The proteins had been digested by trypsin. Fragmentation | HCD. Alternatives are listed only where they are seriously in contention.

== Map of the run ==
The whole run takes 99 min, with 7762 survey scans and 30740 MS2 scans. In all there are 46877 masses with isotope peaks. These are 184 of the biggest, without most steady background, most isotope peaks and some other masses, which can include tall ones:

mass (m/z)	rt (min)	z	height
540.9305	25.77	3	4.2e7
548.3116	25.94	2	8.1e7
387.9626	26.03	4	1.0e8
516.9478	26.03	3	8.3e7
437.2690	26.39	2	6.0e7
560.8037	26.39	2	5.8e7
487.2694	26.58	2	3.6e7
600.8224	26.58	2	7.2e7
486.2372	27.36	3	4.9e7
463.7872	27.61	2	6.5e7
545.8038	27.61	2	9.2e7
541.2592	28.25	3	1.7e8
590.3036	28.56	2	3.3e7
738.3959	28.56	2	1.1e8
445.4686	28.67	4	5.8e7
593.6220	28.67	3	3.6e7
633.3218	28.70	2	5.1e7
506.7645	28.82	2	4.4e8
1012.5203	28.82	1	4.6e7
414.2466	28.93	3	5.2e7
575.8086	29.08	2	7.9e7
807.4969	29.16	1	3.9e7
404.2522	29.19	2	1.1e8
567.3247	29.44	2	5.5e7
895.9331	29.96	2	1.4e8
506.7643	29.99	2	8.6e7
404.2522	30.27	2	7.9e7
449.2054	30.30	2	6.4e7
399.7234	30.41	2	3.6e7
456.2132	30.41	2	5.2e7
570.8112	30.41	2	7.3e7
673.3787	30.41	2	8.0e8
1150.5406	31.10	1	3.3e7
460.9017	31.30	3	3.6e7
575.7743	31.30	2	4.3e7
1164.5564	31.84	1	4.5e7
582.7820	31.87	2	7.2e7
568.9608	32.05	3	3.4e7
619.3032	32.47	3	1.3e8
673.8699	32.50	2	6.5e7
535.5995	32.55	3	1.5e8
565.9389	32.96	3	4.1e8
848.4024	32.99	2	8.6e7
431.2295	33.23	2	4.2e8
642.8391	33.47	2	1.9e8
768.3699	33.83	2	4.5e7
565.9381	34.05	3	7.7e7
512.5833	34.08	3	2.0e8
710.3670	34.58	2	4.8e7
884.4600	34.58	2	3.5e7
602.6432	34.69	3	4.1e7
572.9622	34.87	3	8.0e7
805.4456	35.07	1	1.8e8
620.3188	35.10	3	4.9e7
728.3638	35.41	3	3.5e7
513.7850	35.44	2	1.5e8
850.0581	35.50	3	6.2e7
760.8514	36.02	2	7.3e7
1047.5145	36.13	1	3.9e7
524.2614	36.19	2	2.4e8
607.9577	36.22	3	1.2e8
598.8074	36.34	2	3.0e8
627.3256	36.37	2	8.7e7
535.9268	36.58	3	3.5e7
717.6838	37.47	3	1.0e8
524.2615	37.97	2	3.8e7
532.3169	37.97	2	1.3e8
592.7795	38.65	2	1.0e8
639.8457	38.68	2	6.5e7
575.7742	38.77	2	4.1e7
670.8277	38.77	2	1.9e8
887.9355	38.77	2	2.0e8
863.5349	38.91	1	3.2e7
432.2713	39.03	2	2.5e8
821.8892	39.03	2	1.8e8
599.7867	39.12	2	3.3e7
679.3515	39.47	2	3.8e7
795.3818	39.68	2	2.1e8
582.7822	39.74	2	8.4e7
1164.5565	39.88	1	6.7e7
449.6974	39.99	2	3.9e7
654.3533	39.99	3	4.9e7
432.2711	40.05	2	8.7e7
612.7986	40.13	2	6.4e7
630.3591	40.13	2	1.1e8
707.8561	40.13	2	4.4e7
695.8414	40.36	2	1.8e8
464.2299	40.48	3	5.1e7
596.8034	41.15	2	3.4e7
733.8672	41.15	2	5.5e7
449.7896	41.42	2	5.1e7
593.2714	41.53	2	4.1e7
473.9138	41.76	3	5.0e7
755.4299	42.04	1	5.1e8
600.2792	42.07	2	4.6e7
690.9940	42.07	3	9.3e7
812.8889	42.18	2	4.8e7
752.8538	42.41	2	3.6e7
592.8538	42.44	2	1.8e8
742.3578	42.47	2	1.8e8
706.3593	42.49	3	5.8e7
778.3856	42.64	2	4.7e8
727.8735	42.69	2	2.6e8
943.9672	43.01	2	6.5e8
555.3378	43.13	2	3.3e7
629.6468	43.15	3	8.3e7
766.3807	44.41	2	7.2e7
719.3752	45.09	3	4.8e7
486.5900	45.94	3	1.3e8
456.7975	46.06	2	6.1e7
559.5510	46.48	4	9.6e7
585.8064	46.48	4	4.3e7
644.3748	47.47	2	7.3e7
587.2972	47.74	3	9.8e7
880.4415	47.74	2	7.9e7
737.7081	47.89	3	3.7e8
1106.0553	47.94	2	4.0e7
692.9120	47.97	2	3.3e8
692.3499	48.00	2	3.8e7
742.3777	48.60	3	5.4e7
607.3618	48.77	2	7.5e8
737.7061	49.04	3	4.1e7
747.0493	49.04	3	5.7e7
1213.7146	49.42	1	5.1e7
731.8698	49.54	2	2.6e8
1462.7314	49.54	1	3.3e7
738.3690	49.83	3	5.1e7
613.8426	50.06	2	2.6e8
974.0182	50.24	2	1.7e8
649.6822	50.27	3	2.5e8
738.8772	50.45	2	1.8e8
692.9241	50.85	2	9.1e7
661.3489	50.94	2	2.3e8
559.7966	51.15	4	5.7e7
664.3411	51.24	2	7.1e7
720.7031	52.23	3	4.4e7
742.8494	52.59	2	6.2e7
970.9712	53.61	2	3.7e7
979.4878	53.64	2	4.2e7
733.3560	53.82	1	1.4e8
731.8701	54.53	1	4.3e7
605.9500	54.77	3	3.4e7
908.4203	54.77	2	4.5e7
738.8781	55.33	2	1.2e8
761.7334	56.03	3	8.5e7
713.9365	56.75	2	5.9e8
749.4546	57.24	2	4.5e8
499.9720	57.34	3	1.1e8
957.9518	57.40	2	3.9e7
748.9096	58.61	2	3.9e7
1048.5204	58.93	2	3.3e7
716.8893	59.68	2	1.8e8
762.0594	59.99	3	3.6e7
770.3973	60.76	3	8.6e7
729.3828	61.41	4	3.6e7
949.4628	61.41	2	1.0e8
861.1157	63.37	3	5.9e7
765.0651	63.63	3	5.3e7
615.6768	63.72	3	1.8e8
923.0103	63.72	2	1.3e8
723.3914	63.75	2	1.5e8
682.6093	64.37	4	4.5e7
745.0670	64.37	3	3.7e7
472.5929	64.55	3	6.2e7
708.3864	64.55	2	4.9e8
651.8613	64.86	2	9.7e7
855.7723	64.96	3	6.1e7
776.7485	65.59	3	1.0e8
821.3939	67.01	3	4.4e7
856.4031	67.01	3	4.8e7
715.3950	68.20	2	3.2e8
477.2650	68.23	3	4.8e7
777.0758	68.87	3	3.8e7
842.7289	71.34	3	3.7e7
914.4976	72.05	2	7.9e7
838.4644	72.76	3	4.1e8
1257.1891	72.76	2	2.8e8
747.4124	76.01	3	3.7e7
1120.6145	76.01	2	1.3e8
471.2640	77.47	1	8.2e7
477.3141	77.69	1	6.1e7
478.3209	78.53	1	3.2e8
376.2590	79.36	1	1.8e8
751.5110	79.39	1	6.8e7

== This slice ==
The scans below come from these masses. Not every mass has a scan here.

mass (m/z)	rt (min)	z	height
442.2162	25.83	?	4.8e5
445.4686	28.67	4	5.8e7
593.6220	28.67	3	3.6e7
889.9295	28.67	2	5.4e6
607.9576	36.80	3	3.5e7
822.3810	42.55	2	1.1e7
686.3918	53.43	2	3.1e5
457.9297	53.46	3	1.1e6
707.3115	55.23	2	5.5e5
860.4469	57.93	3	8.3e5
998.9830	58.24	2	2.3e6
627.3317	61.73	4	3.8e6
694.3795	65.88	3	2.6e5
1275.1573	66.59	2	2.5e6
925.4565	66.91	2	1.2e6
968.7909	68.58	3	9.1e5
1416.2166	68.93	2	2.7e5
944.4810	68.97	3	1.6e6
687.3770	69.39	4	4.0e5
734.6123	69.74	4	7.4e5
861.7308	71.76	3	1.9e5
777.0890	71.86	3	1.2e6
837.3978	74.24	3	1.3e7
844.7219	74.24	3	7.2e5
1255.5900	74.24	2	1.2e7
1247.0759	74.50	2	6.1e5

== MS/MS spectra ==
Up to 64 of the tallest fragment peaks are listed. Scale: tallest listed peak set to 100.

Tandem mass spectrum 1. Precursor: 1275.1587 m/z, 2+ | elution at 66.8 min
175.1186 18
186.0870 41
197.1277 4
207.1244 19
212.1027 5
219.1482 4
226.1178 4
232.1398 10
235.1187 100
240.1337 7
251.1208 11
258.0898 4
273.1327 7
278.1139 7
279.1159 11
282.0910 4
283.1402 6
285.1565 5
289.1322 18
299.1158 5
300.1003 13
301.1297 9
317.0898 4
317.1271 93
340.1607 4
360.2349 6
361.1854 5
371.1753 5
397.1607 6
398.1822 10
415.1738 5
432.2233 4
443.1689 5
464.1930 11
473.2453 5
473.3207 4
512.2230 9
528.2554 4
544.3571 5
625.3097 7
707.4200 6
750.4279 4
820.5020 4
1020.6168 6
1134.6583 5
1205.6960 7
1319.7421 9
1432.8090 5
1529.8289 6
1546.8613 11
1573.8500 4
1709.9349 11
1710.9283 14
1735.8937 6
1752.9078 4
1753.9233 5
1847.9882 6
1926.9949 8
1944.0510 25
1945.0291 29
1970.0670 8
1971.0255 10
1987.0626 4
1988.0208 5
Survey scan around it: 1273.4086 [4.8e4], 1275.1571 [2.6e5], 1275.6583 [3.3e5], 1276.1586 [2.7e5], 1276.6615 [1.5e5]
Fragment assignments: no ion series assigned
What it could be: unassigned

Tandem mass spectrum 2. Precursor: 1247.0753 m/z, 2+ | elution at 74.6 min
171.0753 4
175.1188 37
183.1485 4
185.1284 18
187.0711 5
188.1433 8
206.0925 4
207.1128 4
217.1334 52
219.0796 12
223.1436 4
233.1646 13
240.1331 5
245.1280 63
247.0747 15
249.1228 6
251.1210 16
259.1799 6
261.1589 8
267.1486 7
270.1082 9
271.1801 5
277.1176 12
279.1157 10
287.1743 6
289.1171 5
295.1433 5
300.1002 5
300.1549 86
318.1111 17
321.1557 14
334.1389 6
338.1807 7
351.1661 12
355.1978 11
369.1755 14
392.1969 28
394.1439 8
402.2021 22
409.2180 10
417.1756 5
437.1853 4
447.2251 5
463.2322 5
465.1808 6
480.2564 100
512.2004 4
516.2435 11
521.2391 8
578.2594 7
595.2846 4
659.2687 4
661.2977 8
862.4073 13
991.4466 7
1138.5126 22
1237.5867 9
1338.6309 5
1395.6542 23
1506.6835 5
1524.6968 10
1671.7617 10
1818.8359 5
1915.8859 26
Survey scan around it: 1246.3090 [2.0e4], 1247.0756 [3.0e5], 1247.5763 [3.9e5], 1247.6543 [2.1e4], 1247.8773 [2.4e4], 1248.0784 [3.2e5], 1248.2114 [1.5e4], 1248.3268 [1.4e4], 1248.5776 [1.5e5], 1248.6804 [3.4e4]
Fragment assignments:
  175.1188 y1
  338.1807 y2
  409.2180 y3
  480.2564 y4
  595.2846 y5
  862.4073 y8
  991.4466 y9
  1138.5126 y10
  1237.5867 y11
  1338.6309 y12
  1395.6542 y13
  1524.6968 y14
  1671.7617 y15
  1818.8359 y16
  1915.8859 y17
  185.1284 b2
  300.1549 b3
  578.2594 b5
  321.1557 y2-NH3
  392.1969 y3-NH3
  463.2322 y4-NH3
  1506.6835 y14-H2O
  187.0711 internal-AD
  217.1334 internal-FP-CO
  219.0796 internal-DM-CO
  245.1280 internal-FP
  247.0747 internal-DM
  249.1228 internal-FE-CO
  251.1210 internal-MF-CO
  267.1486 internal-FF-CO
  277.1176 internal-FE
  279.1157 internal-MF
  295.1433 internal-FF
  318.1111 internal-ADM
  334.1389 internal-FEG
  394.1439 internal-DMF
  465.1808 internal-ADMF
  521.2391 internal-PFFE
What it could be: {"IADMFPFFEGTVFEN[Ammonia-loss]GIDAAYR": "more likely than not, 70%"}

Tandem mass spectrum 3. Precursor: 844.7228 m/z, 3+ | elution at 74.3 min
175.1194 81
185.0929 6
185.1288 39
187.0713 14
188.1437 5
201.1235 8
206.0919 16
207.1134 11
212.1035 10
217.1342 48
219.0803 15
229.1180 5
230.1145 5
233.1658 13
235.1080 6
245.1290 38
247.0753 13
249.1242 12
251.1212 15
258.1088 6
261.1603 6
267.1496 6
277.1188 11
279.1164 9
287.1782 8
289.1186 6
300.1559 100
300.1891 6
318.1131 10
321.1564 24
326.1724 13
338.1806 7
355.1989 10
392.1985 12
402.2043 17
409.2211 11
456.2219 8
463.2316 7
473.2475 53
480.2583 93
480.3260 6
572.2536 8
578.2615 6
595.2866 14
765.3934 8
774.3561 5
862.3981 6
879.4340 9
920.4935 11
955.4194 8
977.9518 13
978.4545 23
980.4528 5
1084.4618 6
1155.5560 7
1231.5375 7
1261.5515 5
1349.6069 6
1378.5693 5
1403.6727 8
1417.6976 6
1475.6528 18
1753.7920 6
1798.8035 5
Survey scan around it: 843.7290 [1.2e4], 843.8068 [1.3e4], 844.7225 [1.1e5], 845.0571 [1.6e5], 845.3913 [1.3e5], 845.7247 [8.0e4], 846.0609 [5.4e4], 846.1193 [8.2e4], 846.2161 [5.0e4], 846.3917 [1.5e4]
Fragment assignments:
  175.1194 y1
  338.1806 y2
  409.2211 y3
  480.2583 y4
  595.2866 y5
  765.3934 y7
  879.4340 y8
  1155.5560 y10
  977.9518 y17++
  185.1288 b2
  300.1559 b3
  578.2615 b5
  321.1564 y2-NH3
  392.1985 y3-NH3
  463.2316 y4-NH3
  862.3981 y8-NH3
  187.0713 internal-AD
  201.1235 internal-TV
  207.1134 internal-AY-CO
  217.1342 internal-FP-CO
  219.0803 internal-DM-CO
  229.1180 internal-ID
  235.1080 internal-AY
  245.1290 internal-FP
  247.0753 internal-DM
  249.1242 internal-FE-CO
  251.1212 internal-MF-CO
  258.1088 internal-DAA
  277.1188 internal-FE
  279.1164 internal-MF
  318.1131 internal-ADM
  978.4545 y17++ 13C
What it could be: {"IADMFPFFEGTVFENGIDAAYR + a sodium ion in place of a proton (+21.982 Da) (site open)": "highly likely, 90%"}

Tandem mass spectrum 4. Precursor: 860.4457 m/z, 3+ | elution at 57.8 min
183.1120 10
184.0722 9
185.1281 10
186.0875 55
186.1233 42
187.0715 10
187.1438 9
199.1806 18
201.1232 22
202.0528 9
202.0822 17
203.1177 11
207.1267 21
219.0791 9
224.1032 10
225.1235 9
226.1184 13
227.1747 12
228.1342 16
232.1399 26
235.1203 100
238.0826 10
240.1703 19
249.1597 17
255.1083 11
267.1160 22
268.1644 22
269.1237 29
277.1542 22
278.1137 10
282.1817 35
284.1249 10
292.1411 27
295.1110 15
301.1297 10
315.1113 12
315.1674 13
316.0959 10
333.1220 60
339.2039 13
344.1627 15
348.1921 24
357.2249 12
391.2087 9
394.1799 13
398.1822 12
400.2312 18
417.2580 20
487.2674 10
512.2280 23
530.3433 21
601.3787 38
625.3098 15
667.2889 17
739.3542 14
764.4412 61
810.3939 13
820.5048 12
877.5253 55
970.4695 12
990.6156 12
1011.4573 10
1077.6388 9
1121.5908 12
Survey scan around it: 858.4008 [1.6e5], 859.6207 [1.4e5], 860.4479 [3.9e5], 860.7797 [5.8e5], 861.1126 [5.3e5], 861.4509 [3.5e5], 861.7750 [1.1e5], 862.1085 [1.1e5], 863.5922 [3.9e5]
Fragment assignments:
  232.1399 y2
  417.2580 y3
  530.3433 y4
  601.3787 y5
  764.4412 y6
  877.5253 y7
  990.6156 y8
  1077.6388 y9
  186.0875 b2
  333.1220 b3
  400.2312 y3-NH3
  269.1237 b3-CH4SO
  315.1113 b3-H2O
  316.0959 b3-NH3
  398.1822 b7-H2O++
  315.1674 internal-NSI
  348.1921 internal-IYA
  394.1799 internal-M[Oxidation]FV
  512.2280 internal-PHYN
  625.3098 internal-PHYNL
  739.3542 internal-PHYNLN
What it could be: {"NAM[Oxidation]FVPHYNLNANSIIYALK[Carbamidomethyl]GR": "less likely, 20%", "NAM[Oxidation]FVPHYNLNANSILYALK[Carbamidomethyl]GR": "less likely, 20%"}
The I/L forms fit the peaks equally well.

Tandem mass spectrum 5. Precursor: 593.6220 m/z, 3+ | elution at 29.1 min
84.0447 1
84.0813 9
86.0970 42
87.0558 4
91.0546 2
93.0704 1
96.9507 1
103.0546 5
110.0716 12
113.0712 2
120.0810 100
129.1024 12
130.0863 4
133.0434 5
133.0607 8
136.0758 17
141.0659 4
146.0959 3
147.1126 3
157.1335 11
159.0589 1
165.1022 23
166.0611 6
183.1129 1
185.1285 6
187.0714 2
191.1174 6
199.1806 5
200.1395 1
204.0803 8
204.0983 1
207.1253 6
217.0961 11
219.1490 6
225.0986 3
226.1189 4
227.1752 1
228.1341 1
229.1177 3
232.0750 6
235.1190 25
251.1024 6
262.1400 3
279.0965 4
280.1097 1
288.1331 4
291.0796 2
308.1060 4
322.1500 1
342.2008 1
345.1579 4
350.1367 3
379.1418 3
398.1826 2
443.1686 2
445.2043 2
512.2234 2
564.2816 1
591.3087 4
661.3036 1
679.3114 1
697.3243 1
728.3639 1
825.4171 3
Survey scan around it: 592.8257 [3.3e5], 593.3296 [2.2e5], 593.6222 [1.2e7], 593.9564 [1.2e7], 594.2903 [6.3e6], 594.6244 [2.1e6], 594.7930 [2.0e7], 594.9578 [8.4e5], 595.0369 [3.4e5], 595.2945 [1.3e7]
Fragment assignments:
  147.1126 y1
  262.1400 y2
  591.3087 y5
  728.3639 y6
  825.4171 y7
  308.1060 b2
  379.1418 b3
  129.1024 y1-H2O
  130.0863 y1-NH3
  280.1097 a2
  157.1335 internal-AL-CO
  185.1285 internal-AL
  199.1806 internal-LI-CO
  204.0803 internal-C[Carbamidomethyl]A-CO
  207.1253 internal-PH-CO
  225.0986 internal-HS
  227.1752 internal-LI
  229.1177 internal-ID
  232.0750 internal-C[Carbamidomethyl]A
  235.1190 internal-PH
  251.1024 internal-DY-CO
  279.0965 internal-DY
  322.1500 internal-PHS
  342.2008 internal-LID
  345.1579 internal-C[Carbamidomethyl]AL
  350.1367 internal-DYA
  445.2043 internal-SNKD
  679.3114 internal-PHSNKD
  84.0813 immonium K-NH3
  86.0970 immonium L/I
  87.0558 immonium N
  110.0716 immonium H
  120.0810 immonium F
  133.0434 immonium C(cam)
  136.0758 immonium Y
What it could be: {"FC[Carbamidomethyl]ALIDYAPHSNKDK": "almost certain, 99%"}

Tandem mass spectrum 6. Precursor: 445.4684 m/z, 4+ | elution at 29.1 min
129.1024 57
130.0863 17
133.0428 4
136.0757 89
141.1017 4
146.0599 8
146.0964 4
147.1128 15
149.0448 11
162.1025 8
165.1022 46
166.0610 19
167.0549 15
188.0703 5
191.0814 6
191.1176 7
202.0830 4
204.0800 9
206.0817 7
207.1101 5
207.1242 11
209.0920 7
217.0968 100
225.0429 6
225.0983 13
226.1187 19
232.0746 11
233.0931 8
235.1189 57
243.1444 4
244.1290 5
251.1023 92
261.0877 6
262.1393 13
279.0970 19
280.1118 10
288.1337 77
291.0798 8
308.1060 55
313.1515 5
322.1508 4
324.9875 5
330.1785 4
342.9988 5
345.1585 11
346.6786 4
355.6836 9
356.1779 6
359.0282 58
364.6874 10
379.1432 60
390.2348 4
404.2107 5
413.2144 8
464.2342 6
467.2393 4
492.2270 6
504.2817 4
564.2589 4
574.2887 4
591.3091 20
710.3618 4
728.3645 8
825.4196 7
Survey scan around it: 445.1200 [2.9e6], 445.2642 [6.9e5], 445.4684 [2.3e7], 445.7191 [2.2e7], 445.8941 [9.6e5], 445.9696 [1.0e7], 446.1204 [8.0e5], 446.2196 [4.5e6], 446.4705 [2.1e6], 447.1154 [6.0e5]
Same neutral mass as scan 5, in a different charge state and at about the same time. Recurring here: that scan's b2, b3, y1, y2, y5, y6 and y7.
Fragment assignments:
  147.1128 y1
  262.1393 y2
  390.2348 y3
  504.2817 y4
  591.3091 y5
  728.3645 y6
  364.6874 y6++
  825.4196 y7
  413.2144 y7++
  308.1060 b2
  379.1432 b3
  492.2270 b4
  129.1024 y1-H2O
  130.0863 y1-NH3
  244.1290 y2-H2O
  710.3618 y6-H2O
  355.6836 y6-H2O++
  356.1779 y6-NH3++
  404.2107 y7-H2O++
  280.1118 a2
  464.2342 a4
  322.1508 internal-PHS
  330.1785 internal-SNK
  345.1585 internal-C[Carbamidomethyl]AL
  467.2393 internal-HSNK
  133.0428 immonium C(cam)
  136.0757 immonium Y
What it could be: {"FC[Carbamidomethyl]ALIDYAPHSNKDK": "almost certain, 99%"}

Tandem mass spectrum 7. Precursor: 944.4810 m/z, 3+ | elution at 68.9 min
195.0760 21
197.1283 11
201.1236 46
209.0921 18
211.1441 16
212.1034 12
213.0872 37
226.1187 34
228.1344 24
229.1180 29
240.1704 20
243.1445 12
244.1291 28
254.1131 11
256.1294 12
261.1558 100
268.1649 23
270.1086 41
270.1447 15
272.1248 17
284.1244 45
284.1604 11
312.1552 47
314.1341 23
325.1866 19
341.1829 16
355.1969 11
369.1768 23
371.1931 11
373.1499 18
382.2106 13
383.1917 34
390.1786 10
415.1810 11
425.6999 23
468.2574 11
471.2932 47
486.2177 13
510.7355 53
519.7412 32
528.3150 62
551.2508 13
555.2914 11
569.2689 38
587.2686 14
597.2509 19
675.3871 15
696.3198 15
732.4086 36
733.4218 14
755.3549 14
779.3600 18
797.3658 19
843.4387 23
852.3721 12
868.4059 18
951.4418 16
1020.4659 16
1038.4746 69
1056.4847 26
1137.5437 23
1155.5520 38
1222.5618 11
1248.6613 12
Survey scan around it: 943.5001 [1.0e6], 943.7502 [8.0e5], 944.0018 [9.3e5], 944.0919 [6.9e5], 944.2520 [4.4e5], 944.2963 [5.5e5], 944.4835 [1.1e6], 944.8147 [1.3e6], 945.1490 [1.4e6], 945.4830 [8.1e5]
Fragment assignments:
  261.1558 y2
  471.2932 y4
  528.3150 y5
  675.3871 y6
  732.4086 y7
  1248.6613 y12
  197.1283 b2
  383.1917 b4
  696.3198 b7
  797.3658 b8
  868.4059 b9
  1056.4847 b11
  1155.5520 b12
  243.1445 y2-H2O
  244.1291 y2-NH3
  843.4387 y8-NH3
  779.3600 b8-H2O
  951.4418 b10-H2O
  1038.4746 b11-H2O
  1137.5437 b12-H2O
  355.1969 a4
  268.1649 internal-GPI
  284.1244 internal-PGE
  314.1341 internal-PTD
  325.1866 internal-PIN
  382.2106 internal-GPIN
  390.1786 internal-QGFG
  415.1810 internal-PTDT
  486.2177 internal-PTDTA
  587.2686 internal-PTDTAT
  597.2509 internal-PGEPTD
What it could be: {"VPGEPTDTATSVVETVTSTVQGFGPINK": "highly likely, 90%"}

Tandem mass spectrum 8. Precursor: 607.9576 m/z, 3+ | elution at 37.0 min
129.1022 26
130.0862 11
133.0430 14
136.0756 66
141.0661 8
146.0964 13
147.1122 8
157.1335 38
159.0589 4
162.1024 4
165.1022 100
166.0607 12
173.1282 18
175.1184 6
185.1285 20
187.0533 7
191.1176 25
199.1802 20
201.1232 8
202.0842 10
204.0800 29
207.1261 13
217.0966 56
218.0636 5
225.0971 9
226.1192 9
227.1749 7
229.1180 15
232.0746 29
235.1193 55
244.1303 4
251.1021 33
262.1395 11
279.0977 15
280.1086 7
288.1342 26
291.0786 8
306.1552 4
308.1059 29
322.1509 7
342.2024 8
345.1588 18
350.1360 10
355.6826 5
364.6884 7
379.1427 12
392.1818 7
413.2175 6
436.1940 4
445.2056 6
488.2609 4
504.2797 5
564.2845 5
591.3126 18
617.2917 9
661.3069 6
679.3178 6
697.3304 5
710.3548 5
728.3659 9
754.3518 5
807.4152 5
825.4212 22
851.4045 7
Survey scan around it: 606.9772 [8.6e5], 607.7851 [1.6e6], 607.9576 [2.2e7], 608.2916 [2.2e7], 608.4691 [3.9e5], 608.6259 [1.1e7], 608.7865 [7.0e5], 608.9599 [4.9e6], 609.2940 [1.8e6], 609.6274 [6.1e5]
Fragment assignments: no ion series assigned
What it could be: unknown

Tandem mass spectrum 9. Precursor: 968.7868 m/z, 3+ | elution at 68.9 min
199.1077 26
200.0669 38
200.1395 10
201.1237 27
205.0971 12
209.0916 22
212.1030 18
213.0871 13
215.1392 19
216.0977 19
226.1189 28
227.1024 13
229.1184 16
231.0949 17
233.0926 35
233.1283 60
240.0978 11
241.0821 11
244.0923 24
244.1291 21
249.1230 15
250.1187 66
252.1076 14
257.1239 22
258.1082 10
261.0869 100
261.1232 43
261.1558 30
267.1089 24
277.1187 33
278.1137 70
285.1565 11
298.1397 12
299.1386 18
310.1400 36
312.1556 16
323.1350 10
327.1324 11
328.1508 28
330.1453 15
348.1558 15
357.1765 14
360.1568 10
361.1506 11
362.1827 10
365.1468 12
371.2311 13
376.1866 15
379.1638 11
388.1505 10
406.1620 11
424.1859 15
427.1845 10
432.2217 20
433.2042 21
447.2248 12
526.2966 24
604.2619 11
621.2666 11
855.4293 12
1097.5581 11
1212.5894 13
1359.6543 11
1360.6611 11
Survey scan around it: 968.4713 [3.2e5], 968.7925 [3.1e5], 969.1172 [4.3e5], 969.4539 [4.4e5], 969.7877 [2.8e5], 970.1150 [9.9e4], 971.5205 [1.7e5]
Fragment assignments:
  526.2966 y4
  855.4293 y7
  1097.5581 y9
  1212.5894 y10
  1359.6543 y11
  258.1082 b3
  371.2311 y3-H2O
  240.0978 b3-H2O
  1360.6611 y11 13C
What it could be: {"GAEPTEFEESVGQALFDLENTNHELK": "about even, 60%"}

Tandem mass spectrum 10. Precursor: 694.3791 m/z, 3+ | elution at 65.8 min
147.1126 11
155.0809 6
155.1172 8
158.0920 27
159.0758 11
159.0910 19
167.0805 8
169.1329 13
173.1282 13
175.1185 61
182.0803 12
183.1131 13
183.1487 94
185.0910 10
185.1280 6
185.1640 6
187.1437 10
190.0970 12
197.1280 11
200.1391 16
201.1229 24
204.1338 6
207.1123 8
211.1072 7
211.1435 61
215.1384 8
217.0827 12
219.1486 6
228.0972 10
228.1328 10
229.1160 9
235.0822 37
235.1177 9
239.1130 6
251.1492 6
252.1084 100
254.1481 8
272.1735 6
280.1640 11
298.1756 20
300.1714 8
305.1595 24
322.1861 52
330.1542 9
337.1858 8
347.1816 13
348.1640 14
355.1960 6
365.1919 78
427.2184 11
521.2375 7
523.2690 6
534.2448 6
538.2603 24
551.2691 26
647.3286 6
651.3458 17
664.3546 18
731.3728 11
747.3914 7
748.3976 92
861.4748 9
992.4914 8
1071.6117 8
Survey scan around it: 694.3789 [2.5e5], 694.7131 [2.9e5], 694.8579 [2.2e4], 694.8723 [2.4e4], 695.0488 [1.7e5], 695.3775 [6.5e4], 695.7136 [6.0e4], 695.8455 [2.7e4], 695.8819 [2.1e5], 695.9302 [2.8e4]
Fragment assignments:
  175.1185 y1
  322.1861 y2
  538.2603 y4
  651.3458 y5
  748.3976 y6
  861.4748 y7
  1071.6117 y9
  252.1084 b2
  365.1919 b3
  551.2691 b4
  664.3546 b5
  158.0920 y1-NH3
  305.1595 y2-NH3
  521.2375 y4-NH3
  731.3728 y6-NH3
  235.0822 b2-NH3
  347.1816 b3-H2O
  348.1640 b3-NH3
  534.2448 b4-NH3
  647.3286 b5-NH3
  747.3914 b6-H2O
  992.4914 b9-H2O
  159.0758 internal-TG
  167.0805 internal-SP-H2O
  173.1282 internal-LS-CO
  183.1131 internal-LS-H2O
  183.1487 internal-PL-CO
  185.0910 internal-SP
  187.1437 internal-LT-CO
  197.1280 internal-LT-H2O
  201.1229 internal-LS
  211.1435 internal-PL
  215.1384 internal-LT
  217.0827 internal-SE
  251.1492 internal-HL
  272.1735 internal-LW-CO
  280.1640 internal-SPL-H2O
  298.1756 internal-SPL
  300.1714 internal-LW
  355.1960 internal-GSPL
  427.2184 internal-PLSE
  159.0910 immonium W
What it could be: {"NHLWLTTGSPLIPLSEFR": "almost certain, 99%"}

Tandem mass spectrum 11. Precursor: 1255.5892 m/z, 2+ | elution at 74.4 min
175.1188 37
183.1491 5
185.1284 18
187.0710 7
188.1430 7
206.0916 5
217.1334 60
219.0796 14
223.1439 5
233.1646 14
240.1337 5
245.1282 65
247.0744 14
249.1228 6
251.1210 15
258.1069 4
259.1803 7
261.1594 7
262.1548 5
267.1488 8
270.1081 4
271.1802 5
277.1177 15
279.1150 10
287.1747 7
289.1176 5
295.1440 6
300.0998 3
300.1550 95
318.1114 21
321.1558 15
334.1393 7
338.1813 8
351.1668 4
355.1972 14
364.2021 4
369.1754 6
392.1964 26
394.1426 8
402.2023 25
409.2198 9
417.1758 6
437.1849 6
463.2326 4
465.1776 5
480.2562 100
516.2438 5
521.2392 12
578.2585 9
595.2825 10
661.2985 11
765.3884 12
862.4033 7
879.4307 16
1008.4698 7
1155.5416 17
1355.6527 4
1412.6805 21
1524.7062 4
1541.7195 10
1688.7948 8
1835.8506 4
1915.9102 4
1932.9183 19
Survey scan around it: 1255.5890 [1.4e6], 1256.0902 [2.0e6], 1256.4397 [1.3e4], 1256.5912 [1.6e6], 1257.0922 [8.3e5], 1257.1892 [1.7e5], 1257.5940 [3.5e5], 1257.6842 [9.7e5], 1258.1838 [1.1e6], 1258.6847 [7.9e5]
Compared with scan 3, the neutral mass is about 21.98 Da lighter. The peaks in common include that scan's y1, y2, y3, y4, y5, y7, y8 and y10.
Fragment assignments:
  175.1188 y1
  338.1813 y2
  409.2198 y3
  480.2562 y4
  595.2825 y5
  765.3884 y7
  879.4307 y8
  1008.4698 y9
  1155.5416 y10
  1412.6805 y13
  1541.7195 y14
  1688.7948 y15
  1835.8506 y16
  1932.9183 y17
  185.1284 b2
  300.1550 b3
  578.2585 b5
  1915.9102 b17
  321.1558 y2-NH3
  392.1964 y3-NH3
  463.2326 y4-NH3
  862.4033 y8-NH3
  1524.7062 y14-NH3
  187.0710 internal-AD
  217.1334 internal-FP-CO
  219.0796 internal-DM-CO
  245.1282 internal-FP
  247.0744 internal-DM
  249.1228 internal-FE-CO
  251.1210 internal-MF-CO
  258.1069 internal-DAA
  267.1488 internal-FF-CO
  277.1177 internal-FE
  279.1150 internal-MF
  295.1440 internal-FF
  318.1114 internal-ADM
  334.1393 internal-FEG
  394.1426 internal-DMF
  465.1776 internal-ADMF
  521.2392 internal-PFFE
What it could be: {"IADMFPFFEGTVFENGIDAAYR": "almost certain, 99%"}

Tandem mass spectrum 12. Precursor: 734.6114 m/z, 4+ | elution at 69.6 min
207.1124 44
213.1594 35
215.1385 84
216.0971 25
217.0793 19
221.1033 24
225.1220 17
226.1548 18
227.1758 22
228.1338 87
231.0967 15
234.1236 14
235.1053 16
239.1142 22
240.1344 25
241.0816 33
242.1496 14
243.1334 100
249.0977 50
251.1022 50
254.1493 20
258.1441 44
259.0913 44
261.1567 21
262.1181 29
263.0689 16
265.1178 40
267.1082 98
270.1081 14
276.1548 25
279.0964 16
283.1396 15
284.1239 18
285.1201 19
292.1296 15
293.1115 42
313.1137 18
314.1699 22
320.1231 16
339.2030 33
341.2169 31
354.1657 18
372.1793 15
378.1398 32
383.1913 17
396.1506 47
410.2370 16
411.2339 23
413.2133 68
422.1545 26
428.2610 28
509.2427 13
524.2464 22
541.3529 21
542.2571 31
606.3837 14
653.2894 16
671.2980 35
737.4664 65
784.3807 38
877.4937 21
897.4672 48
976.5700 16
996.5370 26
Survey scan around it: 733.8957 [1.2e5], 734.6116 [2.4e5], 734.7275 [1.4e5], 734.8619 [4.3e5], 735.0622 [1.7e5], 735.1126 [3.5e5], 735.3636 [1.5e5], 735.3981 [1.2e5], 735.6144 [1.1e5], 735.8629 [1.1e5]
Fragment assignments: no ion series assigned
What it could be: unassigned

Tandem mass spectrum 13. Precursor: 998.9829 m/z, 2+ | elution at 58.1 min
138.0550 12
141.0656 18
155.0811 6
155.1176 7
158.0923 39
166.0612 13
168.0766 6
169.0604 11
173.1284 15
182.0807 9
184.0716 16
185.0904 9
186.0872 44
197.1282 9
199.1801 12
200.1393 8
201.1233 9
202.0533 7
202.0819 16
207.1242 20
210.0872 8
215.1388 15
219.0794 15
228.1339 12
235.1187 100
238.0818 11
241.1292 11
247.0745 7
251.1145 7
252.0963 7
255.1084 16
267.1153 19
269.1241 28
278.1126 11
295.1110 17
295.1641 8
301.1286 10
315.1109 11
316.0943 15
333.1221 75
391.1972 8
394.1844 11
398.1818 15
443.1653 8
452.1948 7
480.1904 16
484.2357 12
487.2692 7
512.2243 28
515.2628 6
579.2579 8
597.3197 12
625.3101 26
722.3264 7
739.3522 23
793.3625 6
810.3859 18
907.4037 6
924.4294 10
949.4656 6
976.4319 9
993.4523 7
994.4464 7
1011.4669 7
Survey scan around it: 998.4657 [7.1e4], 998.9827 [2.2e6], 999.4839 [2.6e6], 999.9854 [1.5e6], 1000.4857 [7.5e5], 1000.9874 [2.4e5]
Fragment assignments:
  182.0807 y1
  295.1641 y2
  186.0872 b2
  333.1221 b3
  480.1904 b4
  579.2579 b5
  976.4319 b8
  168.0766 b2-H2O
  169.0604 b2-NH3
  269.1241 b3-CH4SO
  315.1109 b3-H2O
  316.0943 b3-NH3
  515.2628 b5-CH4SO
  158.0923 a2
  452.1948 a4
  391.1972 internal-YNL
  398.1818 internal-PHY
  512.2243 internal-PHYN
  625.3101 internal-PHYNL
  739.3522 internal-PHYNLN
What it could be: {"NAM[Oxidation]FVPHYNLNANSIIY": "about even, 40%", "NAM[Oxidation]FVPHYNLNANSILY": "about even, 40%"}
The I/L forms fit the peaks equally well.

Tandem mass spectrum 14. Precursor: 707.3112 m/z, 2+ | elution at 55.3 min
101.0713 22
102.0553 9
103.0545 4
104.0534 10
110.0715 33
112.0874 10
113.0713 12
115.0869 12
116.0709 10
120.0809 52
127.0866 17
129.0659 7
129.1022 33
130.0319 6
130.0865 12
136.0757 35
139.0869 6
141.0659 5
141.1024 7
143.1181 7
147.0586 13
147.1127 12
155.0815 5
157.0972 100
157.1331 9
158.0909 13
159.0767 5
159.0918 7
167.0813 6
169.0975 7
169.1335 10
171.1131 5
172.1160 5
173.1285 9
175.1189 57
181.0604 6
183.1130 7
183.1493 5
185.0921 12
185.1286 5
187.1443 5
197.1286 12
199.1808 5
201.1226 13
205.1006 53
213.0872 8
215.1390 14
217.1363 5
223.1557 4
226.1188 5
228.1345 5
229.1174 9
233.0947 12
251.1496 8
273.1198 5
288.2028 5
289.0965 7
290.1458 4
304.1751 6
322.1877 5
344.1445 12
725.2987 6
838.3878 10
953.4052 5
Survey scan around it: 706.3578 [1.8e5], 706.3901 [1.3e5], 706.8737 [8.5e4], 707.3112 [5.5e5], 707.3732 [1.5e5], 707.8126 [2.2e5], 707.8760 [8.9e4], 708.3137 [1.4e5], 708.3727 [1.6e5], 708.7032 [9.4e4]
Fragment assignments:
  175.1189 y1
  290.1458 y2
  725.2987 y5
  838.3878 y6
  953.4052 y7
  233.0947 b2
  158.0909 y1-NH3
  273.1198 y2-NH3
  205.1006 a2
  344.1445 internal-LDD
  104.0534 immonium M
  112.0874 immonium R-NH3
  120.0809 immonium F
What it could be: {"TMLDDLC[Propionamide]NFDR": "more likely than not, 70%"}

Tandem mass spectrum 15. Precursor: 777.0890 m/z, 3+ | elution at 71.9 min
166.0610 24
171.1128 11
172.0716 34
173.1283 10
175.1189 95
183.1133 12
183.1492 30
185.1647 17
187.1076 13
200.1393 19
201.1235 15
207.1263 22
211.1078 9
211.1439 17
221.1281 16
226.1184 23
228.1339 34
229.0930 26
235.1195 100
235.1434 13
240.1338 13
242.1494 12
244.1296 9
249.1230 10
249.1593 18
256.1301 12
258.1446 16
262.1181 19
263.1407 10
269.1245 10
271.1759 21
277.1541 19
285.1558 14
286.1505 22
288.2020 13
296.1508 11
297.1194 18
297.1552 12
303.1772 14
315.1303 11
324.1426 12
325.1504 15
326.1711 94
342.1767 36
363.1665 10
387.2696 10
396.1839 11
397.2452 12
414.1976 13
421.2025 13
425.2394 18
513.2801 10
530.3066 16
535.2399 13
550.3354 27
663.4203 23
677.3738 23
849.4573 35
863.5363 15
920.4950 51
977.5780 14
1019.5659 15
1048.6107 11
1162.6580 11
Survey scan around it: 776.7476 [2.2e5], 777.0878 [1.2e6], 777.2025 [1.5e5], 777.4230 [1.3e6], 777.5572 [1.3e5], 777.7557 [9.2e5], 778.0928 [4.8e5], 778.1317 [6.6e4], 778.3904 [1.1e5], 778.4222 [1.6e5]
Fragment assignments:
  175.1189 y1
  303.1772 y2
  530.3066 y4
  677.3738 y5
  849.4573 y7
  920.4950 y8
  1019.5659 y9
  286.1505 y2-NH3
  513.2801 y4-NH3
  315.1303 b4-H2O
  414.1976 b5-H2O
  226.1184 internal-AAT-H2O
  242.1494 internal-VAA
  244.1296 internal-AAT
  326.1711 internal-PLD
  342.1767 internal-INN
  363.1665 internal-TFN
  425.2394 internal-PLDV
What it could be: {"GTSSVINNLPLDVVAATFNLQR": "highly likely, 90%"}

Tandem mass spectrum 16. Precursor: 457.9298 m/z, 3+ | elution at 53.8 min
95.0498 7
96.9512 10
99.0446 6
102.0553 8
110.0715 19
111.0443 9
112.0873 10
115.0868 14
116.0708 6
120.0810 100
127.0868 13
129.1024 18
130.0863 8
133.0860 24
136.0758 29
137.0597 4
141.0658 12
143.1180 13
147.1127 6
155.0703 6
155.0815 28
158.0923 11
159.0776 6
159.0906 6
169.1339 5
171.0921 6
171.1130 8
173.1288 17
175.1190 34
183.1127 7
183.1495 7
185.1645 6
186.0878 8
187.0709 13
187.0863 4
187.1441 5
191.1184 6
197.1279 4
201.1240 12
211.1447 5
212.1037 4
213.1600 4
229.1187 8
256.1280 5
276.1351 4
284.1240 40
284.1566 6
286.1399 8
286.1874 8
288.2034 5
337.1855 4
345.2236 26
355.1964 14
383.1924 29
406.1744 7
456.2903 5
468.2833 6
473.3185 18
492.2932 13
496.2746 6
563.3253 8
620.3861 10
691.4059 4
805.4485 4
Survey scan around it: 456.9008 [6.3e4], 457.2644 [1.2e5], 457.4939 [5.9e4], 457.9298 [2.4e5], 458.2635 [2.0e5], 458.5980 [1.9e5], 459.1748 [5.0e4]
Fragment assignments:
  147.1127 y1
  473.3185 y4
  620.3861 y5
  155.0815 b2
  284.1240 b3
  383.1924 b4
  496.2746 b5
  129.1024 y1-H2O
  130.0863 y1-NH3
  286.1874 y2-NH3
  456.2903 y4-NH3
  127.0868 a2
  256.1280 a3
  355.1964 a4
  468.2833 a5
  276.1351 internal-AFG
  286.1399 internal-GEV
  102.0553 immonium E
  112.0873 immonium R-NH3
  120.0810 immonium F
What it could be: {"PGEVLANAFGLRK": "almost certain, 99%"}

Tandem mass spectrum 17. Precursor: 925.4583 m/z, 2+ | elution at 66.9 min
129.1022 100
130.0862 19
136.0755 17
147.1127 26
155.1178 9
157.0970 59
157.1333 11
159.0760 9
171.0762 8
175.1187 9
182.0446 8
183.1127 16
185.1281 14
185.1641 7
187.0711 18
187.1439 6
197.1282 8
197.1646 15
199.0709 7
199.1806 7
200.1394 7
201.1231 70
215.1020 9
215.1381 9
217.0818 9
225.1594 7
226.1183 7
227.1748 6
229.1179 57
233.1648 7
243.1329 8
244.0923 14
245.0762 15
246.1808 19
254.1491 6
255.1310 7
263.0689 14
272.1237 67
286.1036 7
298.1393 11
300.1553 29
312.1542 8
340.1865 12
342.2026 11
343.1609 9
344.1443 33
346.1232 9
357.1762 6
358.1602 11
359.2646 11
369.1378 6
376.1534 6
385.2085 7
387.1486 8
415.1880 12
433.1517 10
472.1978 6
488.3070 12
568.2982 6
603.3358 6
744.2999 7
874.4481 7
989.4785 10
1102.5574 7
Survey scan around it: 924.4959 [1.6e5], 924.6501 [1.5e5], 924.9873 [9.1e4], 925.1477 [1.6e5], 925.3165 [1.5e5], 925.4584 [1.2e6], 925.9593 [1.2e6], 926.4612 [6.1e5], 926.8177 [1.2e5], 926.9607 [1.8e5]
Fragment assignments:
  147.1127 y1
  246.1808 y2
  359.2646 y3
  488.3070 y4
  603.3358 y5
  157.0970 b2
  272.1237 b3
  385.2085 b4
  130.0862 y1-NH3
  874.4481 y8-CH4SO
  989.4785 y9-CH4SO
  1102.5574 y10-CH4SO
  129.1022 a2
  300.1553 internal-LDA
  342.2026 internal-LLD
  344.1443 internal-DLD
  346.1232 internal-TDE
  358.1602 internal-DEL
  376.1534 internal-LDM[Oxidation]
What it could be: {"GVDLDALLDM[Oxidation]STDELVK": "almost certain, 99%"}

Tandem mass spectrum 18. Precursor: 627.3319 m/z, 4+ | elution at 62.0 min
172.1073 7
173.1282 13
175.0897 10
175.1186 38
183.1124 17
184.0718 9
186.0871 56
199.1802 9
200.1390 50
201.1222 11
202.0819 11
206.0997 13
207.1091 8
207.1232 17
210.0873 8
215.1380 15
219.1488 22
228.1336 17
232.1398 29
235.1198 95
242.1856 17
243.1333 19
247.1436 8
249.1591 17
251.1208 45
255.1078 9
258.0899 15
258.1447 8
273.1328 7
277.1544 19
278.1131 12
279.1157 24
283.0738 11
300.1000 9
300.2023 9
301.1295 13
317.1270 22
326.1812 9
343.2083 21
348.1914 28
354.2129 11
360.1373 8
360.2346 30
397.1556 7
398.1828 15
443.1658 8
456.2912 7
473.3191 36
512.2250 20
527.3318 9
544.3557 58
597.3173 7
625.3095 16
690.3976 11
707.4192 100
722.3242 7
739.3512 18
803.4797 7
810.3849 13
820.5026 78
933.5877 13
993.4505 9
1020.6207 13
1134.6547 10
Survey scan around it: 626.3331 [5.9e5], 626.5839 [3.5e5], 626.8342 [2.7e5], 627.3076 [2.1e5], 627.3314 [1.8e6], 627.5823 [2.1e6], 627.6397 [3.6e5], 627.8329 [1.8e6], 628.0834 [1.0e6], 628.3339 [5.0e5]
Fragment assignments:
  175.1186 y1
  232.1398 y2
  360.2346 y3
  473.3191 y4
  544.3557 y5
  707.4192 y6
  354.2129 y6++
  820.5026 y7
  933.5877 y8
  1020.6207 y9
  1134.6547 y10
  186.0871 b2
  317.1270 b3
  343.2083 y3-NH3
  172.1073 y3-NH3++
  456.2912 y4-NH3
  527.3318 y5-NH3
  690.3976 y6-NH3
  803.4797 y7-NH3
  300.1000 b3-NH3
  173.1282 internal-SI-CO
  183.1124 internal-SI-H2O
  184.0718 internal-NS-H2O
  200.1390 internal-NL-CO
  201.1222 internal-SI
  202.0819 internal-NS
  207.1232 internal-PH-CO
  219.1488 internal-FV-CO
  228.1336 internal-NL
  235.1198 internal-PH
  242.1856 internal-LK
  247.1436 internal-FV
  249.1591 internal-IY-CO
  251.1208 internal-MF-CO
  273.1328 internal-HY-CO
  277.1544 internal-IY
  278.1131 internal-YN
  279.1157 internal-MF
  301.1295 internal-HY
  348.1914 internal-IYA
  398.1828 internal-PHY
  512.2250 internal-PHYN
  625.3095 internal-PHYNL
  739.3512 internal-PHYNLN
What it could be: {"NAMFVPHYNLNANSIIYALKGR": "about even, 50%", "NAMFVPHYNLNANSILYALKGR": "about even, 50%"}
The I/L forms fit the peaks equally well.

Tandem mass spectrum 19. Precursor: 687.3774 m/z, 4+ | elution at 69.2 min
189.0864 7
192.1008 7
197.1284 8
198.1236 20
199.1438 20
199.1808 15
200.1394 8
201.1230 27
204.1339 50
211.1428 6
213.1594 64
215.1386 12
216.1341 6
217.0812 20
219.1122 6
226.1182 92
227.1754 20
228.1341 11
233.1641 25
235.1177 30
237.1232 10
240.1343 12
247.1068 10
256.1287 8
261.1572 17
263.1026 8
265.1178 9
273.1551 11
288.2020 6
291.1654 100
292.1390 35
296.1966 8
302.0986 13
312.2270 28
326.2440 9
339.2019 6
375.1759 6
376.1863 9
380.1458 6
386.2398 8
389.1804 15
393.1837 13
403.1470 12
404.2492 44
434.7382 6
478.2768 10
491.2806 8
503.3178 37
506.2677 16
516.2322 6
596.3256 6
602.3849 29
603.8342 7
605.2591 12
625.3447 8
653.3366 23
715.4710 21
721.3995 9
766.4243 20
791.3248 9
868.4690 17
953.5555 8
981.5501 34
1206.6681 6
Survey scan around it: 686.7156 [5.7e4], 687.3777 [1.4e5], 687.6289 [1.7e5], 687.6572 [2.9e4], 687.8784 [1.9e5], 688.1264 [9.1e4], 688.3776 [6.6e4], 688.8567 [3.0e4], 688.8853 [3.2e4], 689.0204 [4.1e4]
Fragment assignments:
  204.1339 y2
  291.1654 y3
  404.2492 y4
  503.3178 y5
  602.3849 y6
  715.4710 y7
  216.1341 b2
  721.3995 b6
  868.4690 b7
  434.7382 b7++
  981.5501 b8
  491.2806 b8++
  1206.6681 b10
  603.8342 b10++
  273.1551 y3-H2O
  386.2398 y4-H2O
  198.1236 b2-H2O
  953.5555 a8
  302.0986 internal-DAD
  312.2270 internal-LVV
  326.2440 internal-ILV
  339.2019 internal-LPQ
  376.1863 internal-DFI
  380.1458 internal-YTD
  389.1804 internal-PQY
  403.1470 internal-TDAD
  506.2677 internal-PH[Carbamidomethyl]TL
  605.2591 internal-PQYTD
  653.3366 internal-PH[Carbamidomethyl]TLF
  766.4243 internal-PH[Carbamidomethyl]TLFL
What it could be: {"SKPH[Carbamidomethyl]TLFLPQYTDADFILVVLSGK": "less likely, 25%", "SK[Carbamidomethyl]PHTLFLPQYTDADFILVVLSGK": "less likely, 5%"}
Same sequence; the site is what is uncertain.

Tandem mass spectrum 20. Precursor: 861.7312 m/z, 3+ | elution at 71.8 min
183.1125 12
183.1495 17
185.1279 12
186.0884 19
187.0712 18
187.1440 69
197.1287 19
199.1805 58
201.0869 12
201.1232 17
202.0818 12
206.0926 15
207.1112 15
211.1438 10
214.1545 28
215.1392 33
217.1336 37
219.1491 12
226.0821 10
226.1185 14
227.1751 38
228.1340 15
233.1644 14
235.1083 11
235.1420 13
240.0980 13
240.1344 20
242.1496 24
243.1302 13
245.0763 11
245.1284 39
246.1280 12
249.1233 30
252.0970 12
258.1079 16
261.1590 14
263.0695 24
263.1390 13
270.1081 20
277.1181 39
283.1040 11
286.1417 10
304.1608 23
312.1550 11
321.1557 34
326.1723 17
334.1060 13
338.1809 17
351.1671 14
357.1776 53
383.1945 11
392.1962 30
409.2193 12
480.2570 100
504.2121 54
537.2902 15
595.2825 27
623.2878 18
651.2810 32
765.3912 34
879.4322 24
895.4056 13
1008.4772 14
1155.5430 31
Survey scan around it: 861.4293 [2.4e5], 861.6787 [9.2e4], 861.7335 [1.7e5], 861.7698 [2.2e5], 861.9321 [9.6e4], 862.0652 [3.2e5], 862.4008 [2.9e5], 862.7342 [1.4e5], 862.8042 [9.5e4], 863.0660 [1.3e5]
Against scan 11, the neutral mass is about 73.01 Da heavier. The peaks in common include that scan's y2, y3, y4, y5, y7, y8, y9 and y10. Shifted by that mass: scan 11's b5 to 651.2810.
Fragment assignments:
  338.1809 y2
  409.2193 y3
  480.2570 y4
  595.2825 y5
  765.3912 y7
  383.1945 y7++
  879.4322 y8
  1008.4772 y9
  1155.5430 y10
  242.1496 b2
  357.1776 b3
  504.2121 b4
  651.2810 b5
  895.4056 b7
  321.1557 y2-NH3
  392.1962 y3-NH3
  214.1545 a2
  623.2878 a5
  258.1079 internal-DAA
  286.1417 internal-GID
  334.1060 internal-ADM[Oxidation]
What it could be: {"[Carbamidomethyl]-IADM[Oxidation]FPFFEGTVFENGIDAAYR": "more likely than not, 75%"}

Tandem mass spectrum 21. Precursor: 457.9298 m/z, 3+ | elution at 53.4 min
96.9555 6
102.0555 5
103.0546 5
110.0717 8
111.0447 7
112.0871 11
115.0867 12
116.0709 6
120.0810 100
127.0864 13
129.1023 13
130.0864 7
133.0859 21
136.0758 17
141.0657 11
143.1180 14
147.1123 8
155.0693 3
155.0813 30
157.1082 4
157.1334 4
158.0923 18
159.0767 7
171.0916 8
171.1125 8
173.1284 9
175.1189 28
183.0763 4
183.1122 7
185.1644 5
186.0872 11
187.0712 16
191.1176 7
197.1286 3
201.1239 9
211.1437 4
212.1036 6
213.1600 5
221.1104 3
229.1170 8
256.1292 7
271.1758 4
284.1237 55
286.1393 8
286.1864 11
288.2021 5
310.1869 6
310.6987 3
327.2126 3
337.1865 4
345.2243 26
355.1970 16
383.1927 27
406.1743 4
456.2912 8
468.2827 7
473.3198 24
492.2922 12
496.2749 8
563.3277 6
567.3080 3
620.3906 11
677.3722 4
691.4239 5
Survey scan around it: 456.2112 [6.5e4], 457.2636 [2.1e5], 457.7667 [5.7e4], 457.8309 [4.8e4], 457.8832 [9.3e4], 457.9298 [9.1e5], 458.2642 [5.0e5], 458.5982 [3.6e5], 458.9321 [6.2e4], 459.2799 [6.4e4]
The same precursor as scan 16 and at about the same time. Recurring here: scan 16's b2, b3, b4, b5, y1, y4 and y5.
Fragment assignments:
  147.1123 y1
  473.3198 y4
  620.3906 y5
  310.6987 y5++
  691.4239 y6
  155.0813 b2
  284.1237 b3
  383.1927 b4
  496.2749 b5
  567.3080 b6
  129.1023 y1-H2O
  130.0864 y1-NH3
  286.1864 y2-NH3
  456.2912 y4-NH3
  127.0864 a2
  256.1292 a3
  355.1970 a4
  468.2827 a5
  143.1180 internal-GL-CO
  158.0923 internal-AN-CO
  159.0767 internal-GE-CO
  171.1125 internal-GL
  185.1644 internal-VL-CO
  186.0872 internal-AN
  187.0712 internal-GE
  201.1239 internal-EV-CO
  213.1600 internal-VL
  229.1170 internal-EV
  286.1393 internal-GEV
  327.2126 internal-GLR
  102.0555 immonium E
  112.0871 immonium R-NH3
  120.0810 immonium F
What it could be: {"PGEVLANAFGLRK": "almost certain, 99%"}

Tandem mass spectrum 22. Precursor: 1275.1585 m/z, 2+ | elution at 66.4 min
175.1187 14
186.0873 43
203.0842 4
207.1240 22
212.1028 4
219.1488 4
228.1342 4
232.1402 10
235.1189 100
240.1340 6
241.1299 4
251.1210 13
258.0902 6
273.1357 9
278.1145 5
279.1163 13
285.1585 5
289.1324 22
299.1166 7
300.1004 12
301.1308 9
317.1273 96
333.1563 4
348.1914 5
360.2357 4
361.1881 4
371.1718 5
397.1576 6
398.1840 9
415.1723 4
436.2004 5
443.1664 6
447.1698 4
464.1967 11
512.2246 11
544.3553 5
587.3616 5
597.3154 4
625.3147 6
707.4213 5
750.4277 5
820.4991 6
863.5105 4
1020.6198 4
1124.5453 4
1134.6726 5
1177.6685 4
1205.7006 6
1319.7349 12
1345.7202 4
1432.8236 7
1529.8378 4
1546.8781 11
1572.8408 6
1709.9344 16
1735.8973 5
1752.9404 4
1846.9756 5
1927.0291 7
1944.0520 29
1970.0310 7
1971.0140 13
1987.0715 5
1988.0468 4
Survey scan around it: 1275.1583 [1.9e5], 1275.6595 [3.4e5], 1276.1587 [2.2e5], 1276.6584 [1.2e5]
Fragment assignments: no ion series assigned
What it could be: unidentified

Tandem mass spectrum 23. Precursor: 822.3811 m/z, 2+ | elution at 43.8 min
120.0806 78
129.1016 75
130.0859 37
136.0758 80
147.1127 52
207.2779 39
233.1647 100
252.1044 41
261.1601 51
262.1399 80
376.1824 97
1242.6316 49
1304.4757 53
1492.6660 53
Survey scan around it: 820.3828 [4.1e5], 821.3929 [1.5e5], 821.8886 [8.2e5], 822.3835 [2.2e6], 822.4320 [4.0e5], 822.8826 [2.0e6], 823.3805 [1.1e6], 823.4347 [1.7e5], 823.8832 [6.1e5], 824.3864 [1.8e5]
Fragment assignments:
  147.1127 y1
  261.1601 y2
  376.1824 y3
  252.1044 b2
  129.1016 y1-H2O
  130.0859 y1-NH3
What it could be: {"NHEEESVKDSLDNK": "more likely than not, 70%"}

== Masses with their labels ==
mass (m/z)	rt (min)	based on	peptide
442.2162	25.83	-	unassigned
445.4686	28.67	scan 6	FC[Carbamidomethyl]ALIDYAPHSNKDK
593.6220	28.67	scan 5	FC[Carbamidomethyl]ALIDYAPHSNKDK
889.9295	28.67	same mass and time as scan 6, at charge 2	FC[Carbamidomethyl]ALIDYAPHSNKDK
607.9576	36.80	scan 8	unassigned
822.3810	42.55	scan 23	NHEEESVKDSLDNK (uncertain)
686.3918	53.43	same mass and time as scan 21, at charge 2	PGEVLANAFGLRK
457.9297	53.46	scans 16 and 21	PGEVLANAFGLRK
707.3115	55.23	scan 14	TMLDDLC[Propionamide]NFDR (uncertain)
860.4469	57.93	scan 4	NAM[Oxidation]FVPHYNLNANSIIYALK[Carbamidomethyl]GR (only a guess)
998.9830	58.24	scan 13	NAM[Oxidation]FVPHYNLNANSIIY (I or L uncertain)
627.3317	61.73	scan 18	NAMFVPHYNLNANSIIYALKGR (I or L uncertain)
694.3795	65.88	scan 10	NHLWLTTGSPLIPLSEFR
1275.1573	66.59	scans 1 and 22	unassigned
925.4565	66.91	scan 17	GVDLDALLDM[Oxidation]STDELVK
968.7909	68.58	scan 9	GAEPTEFEESVGQALFDLENTNHELK (uncertain)
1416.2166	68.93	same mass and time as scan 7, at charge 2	VPGEPTDTATSVVETVTSTVQGFGPINK
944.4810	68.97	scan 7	VPGEPTDTATSVVETVTSTVQGFGPINK
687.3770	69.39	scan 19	SKPH[Carbamidomethyl]TLFLPQYTDADFILVVLSGK (only a guess)
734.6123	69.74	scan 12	unassigned
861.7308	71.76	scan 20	[Carbamidomethyl]-IADM[Oxidation]FPFFEGTVFENGIDAAYR (uncertain)
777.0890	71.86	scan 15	GTSSVINNLPLDVVAATFNLQR
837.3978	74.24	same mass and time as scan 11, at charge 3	IADMFPFFEGTVFENGIDAAYR
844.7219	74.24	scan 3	IADMFPFFEGTVFENGIDAAYR + a sodium ion in place of a proton (+21.982 Da) (site open)
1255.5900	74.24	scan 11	IADMFPFFEGTVFENGIDAAYR
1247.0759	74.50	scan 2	IADMFPFFEGTVFEN[Ammonia-loss]GIDAAYR (uncertain)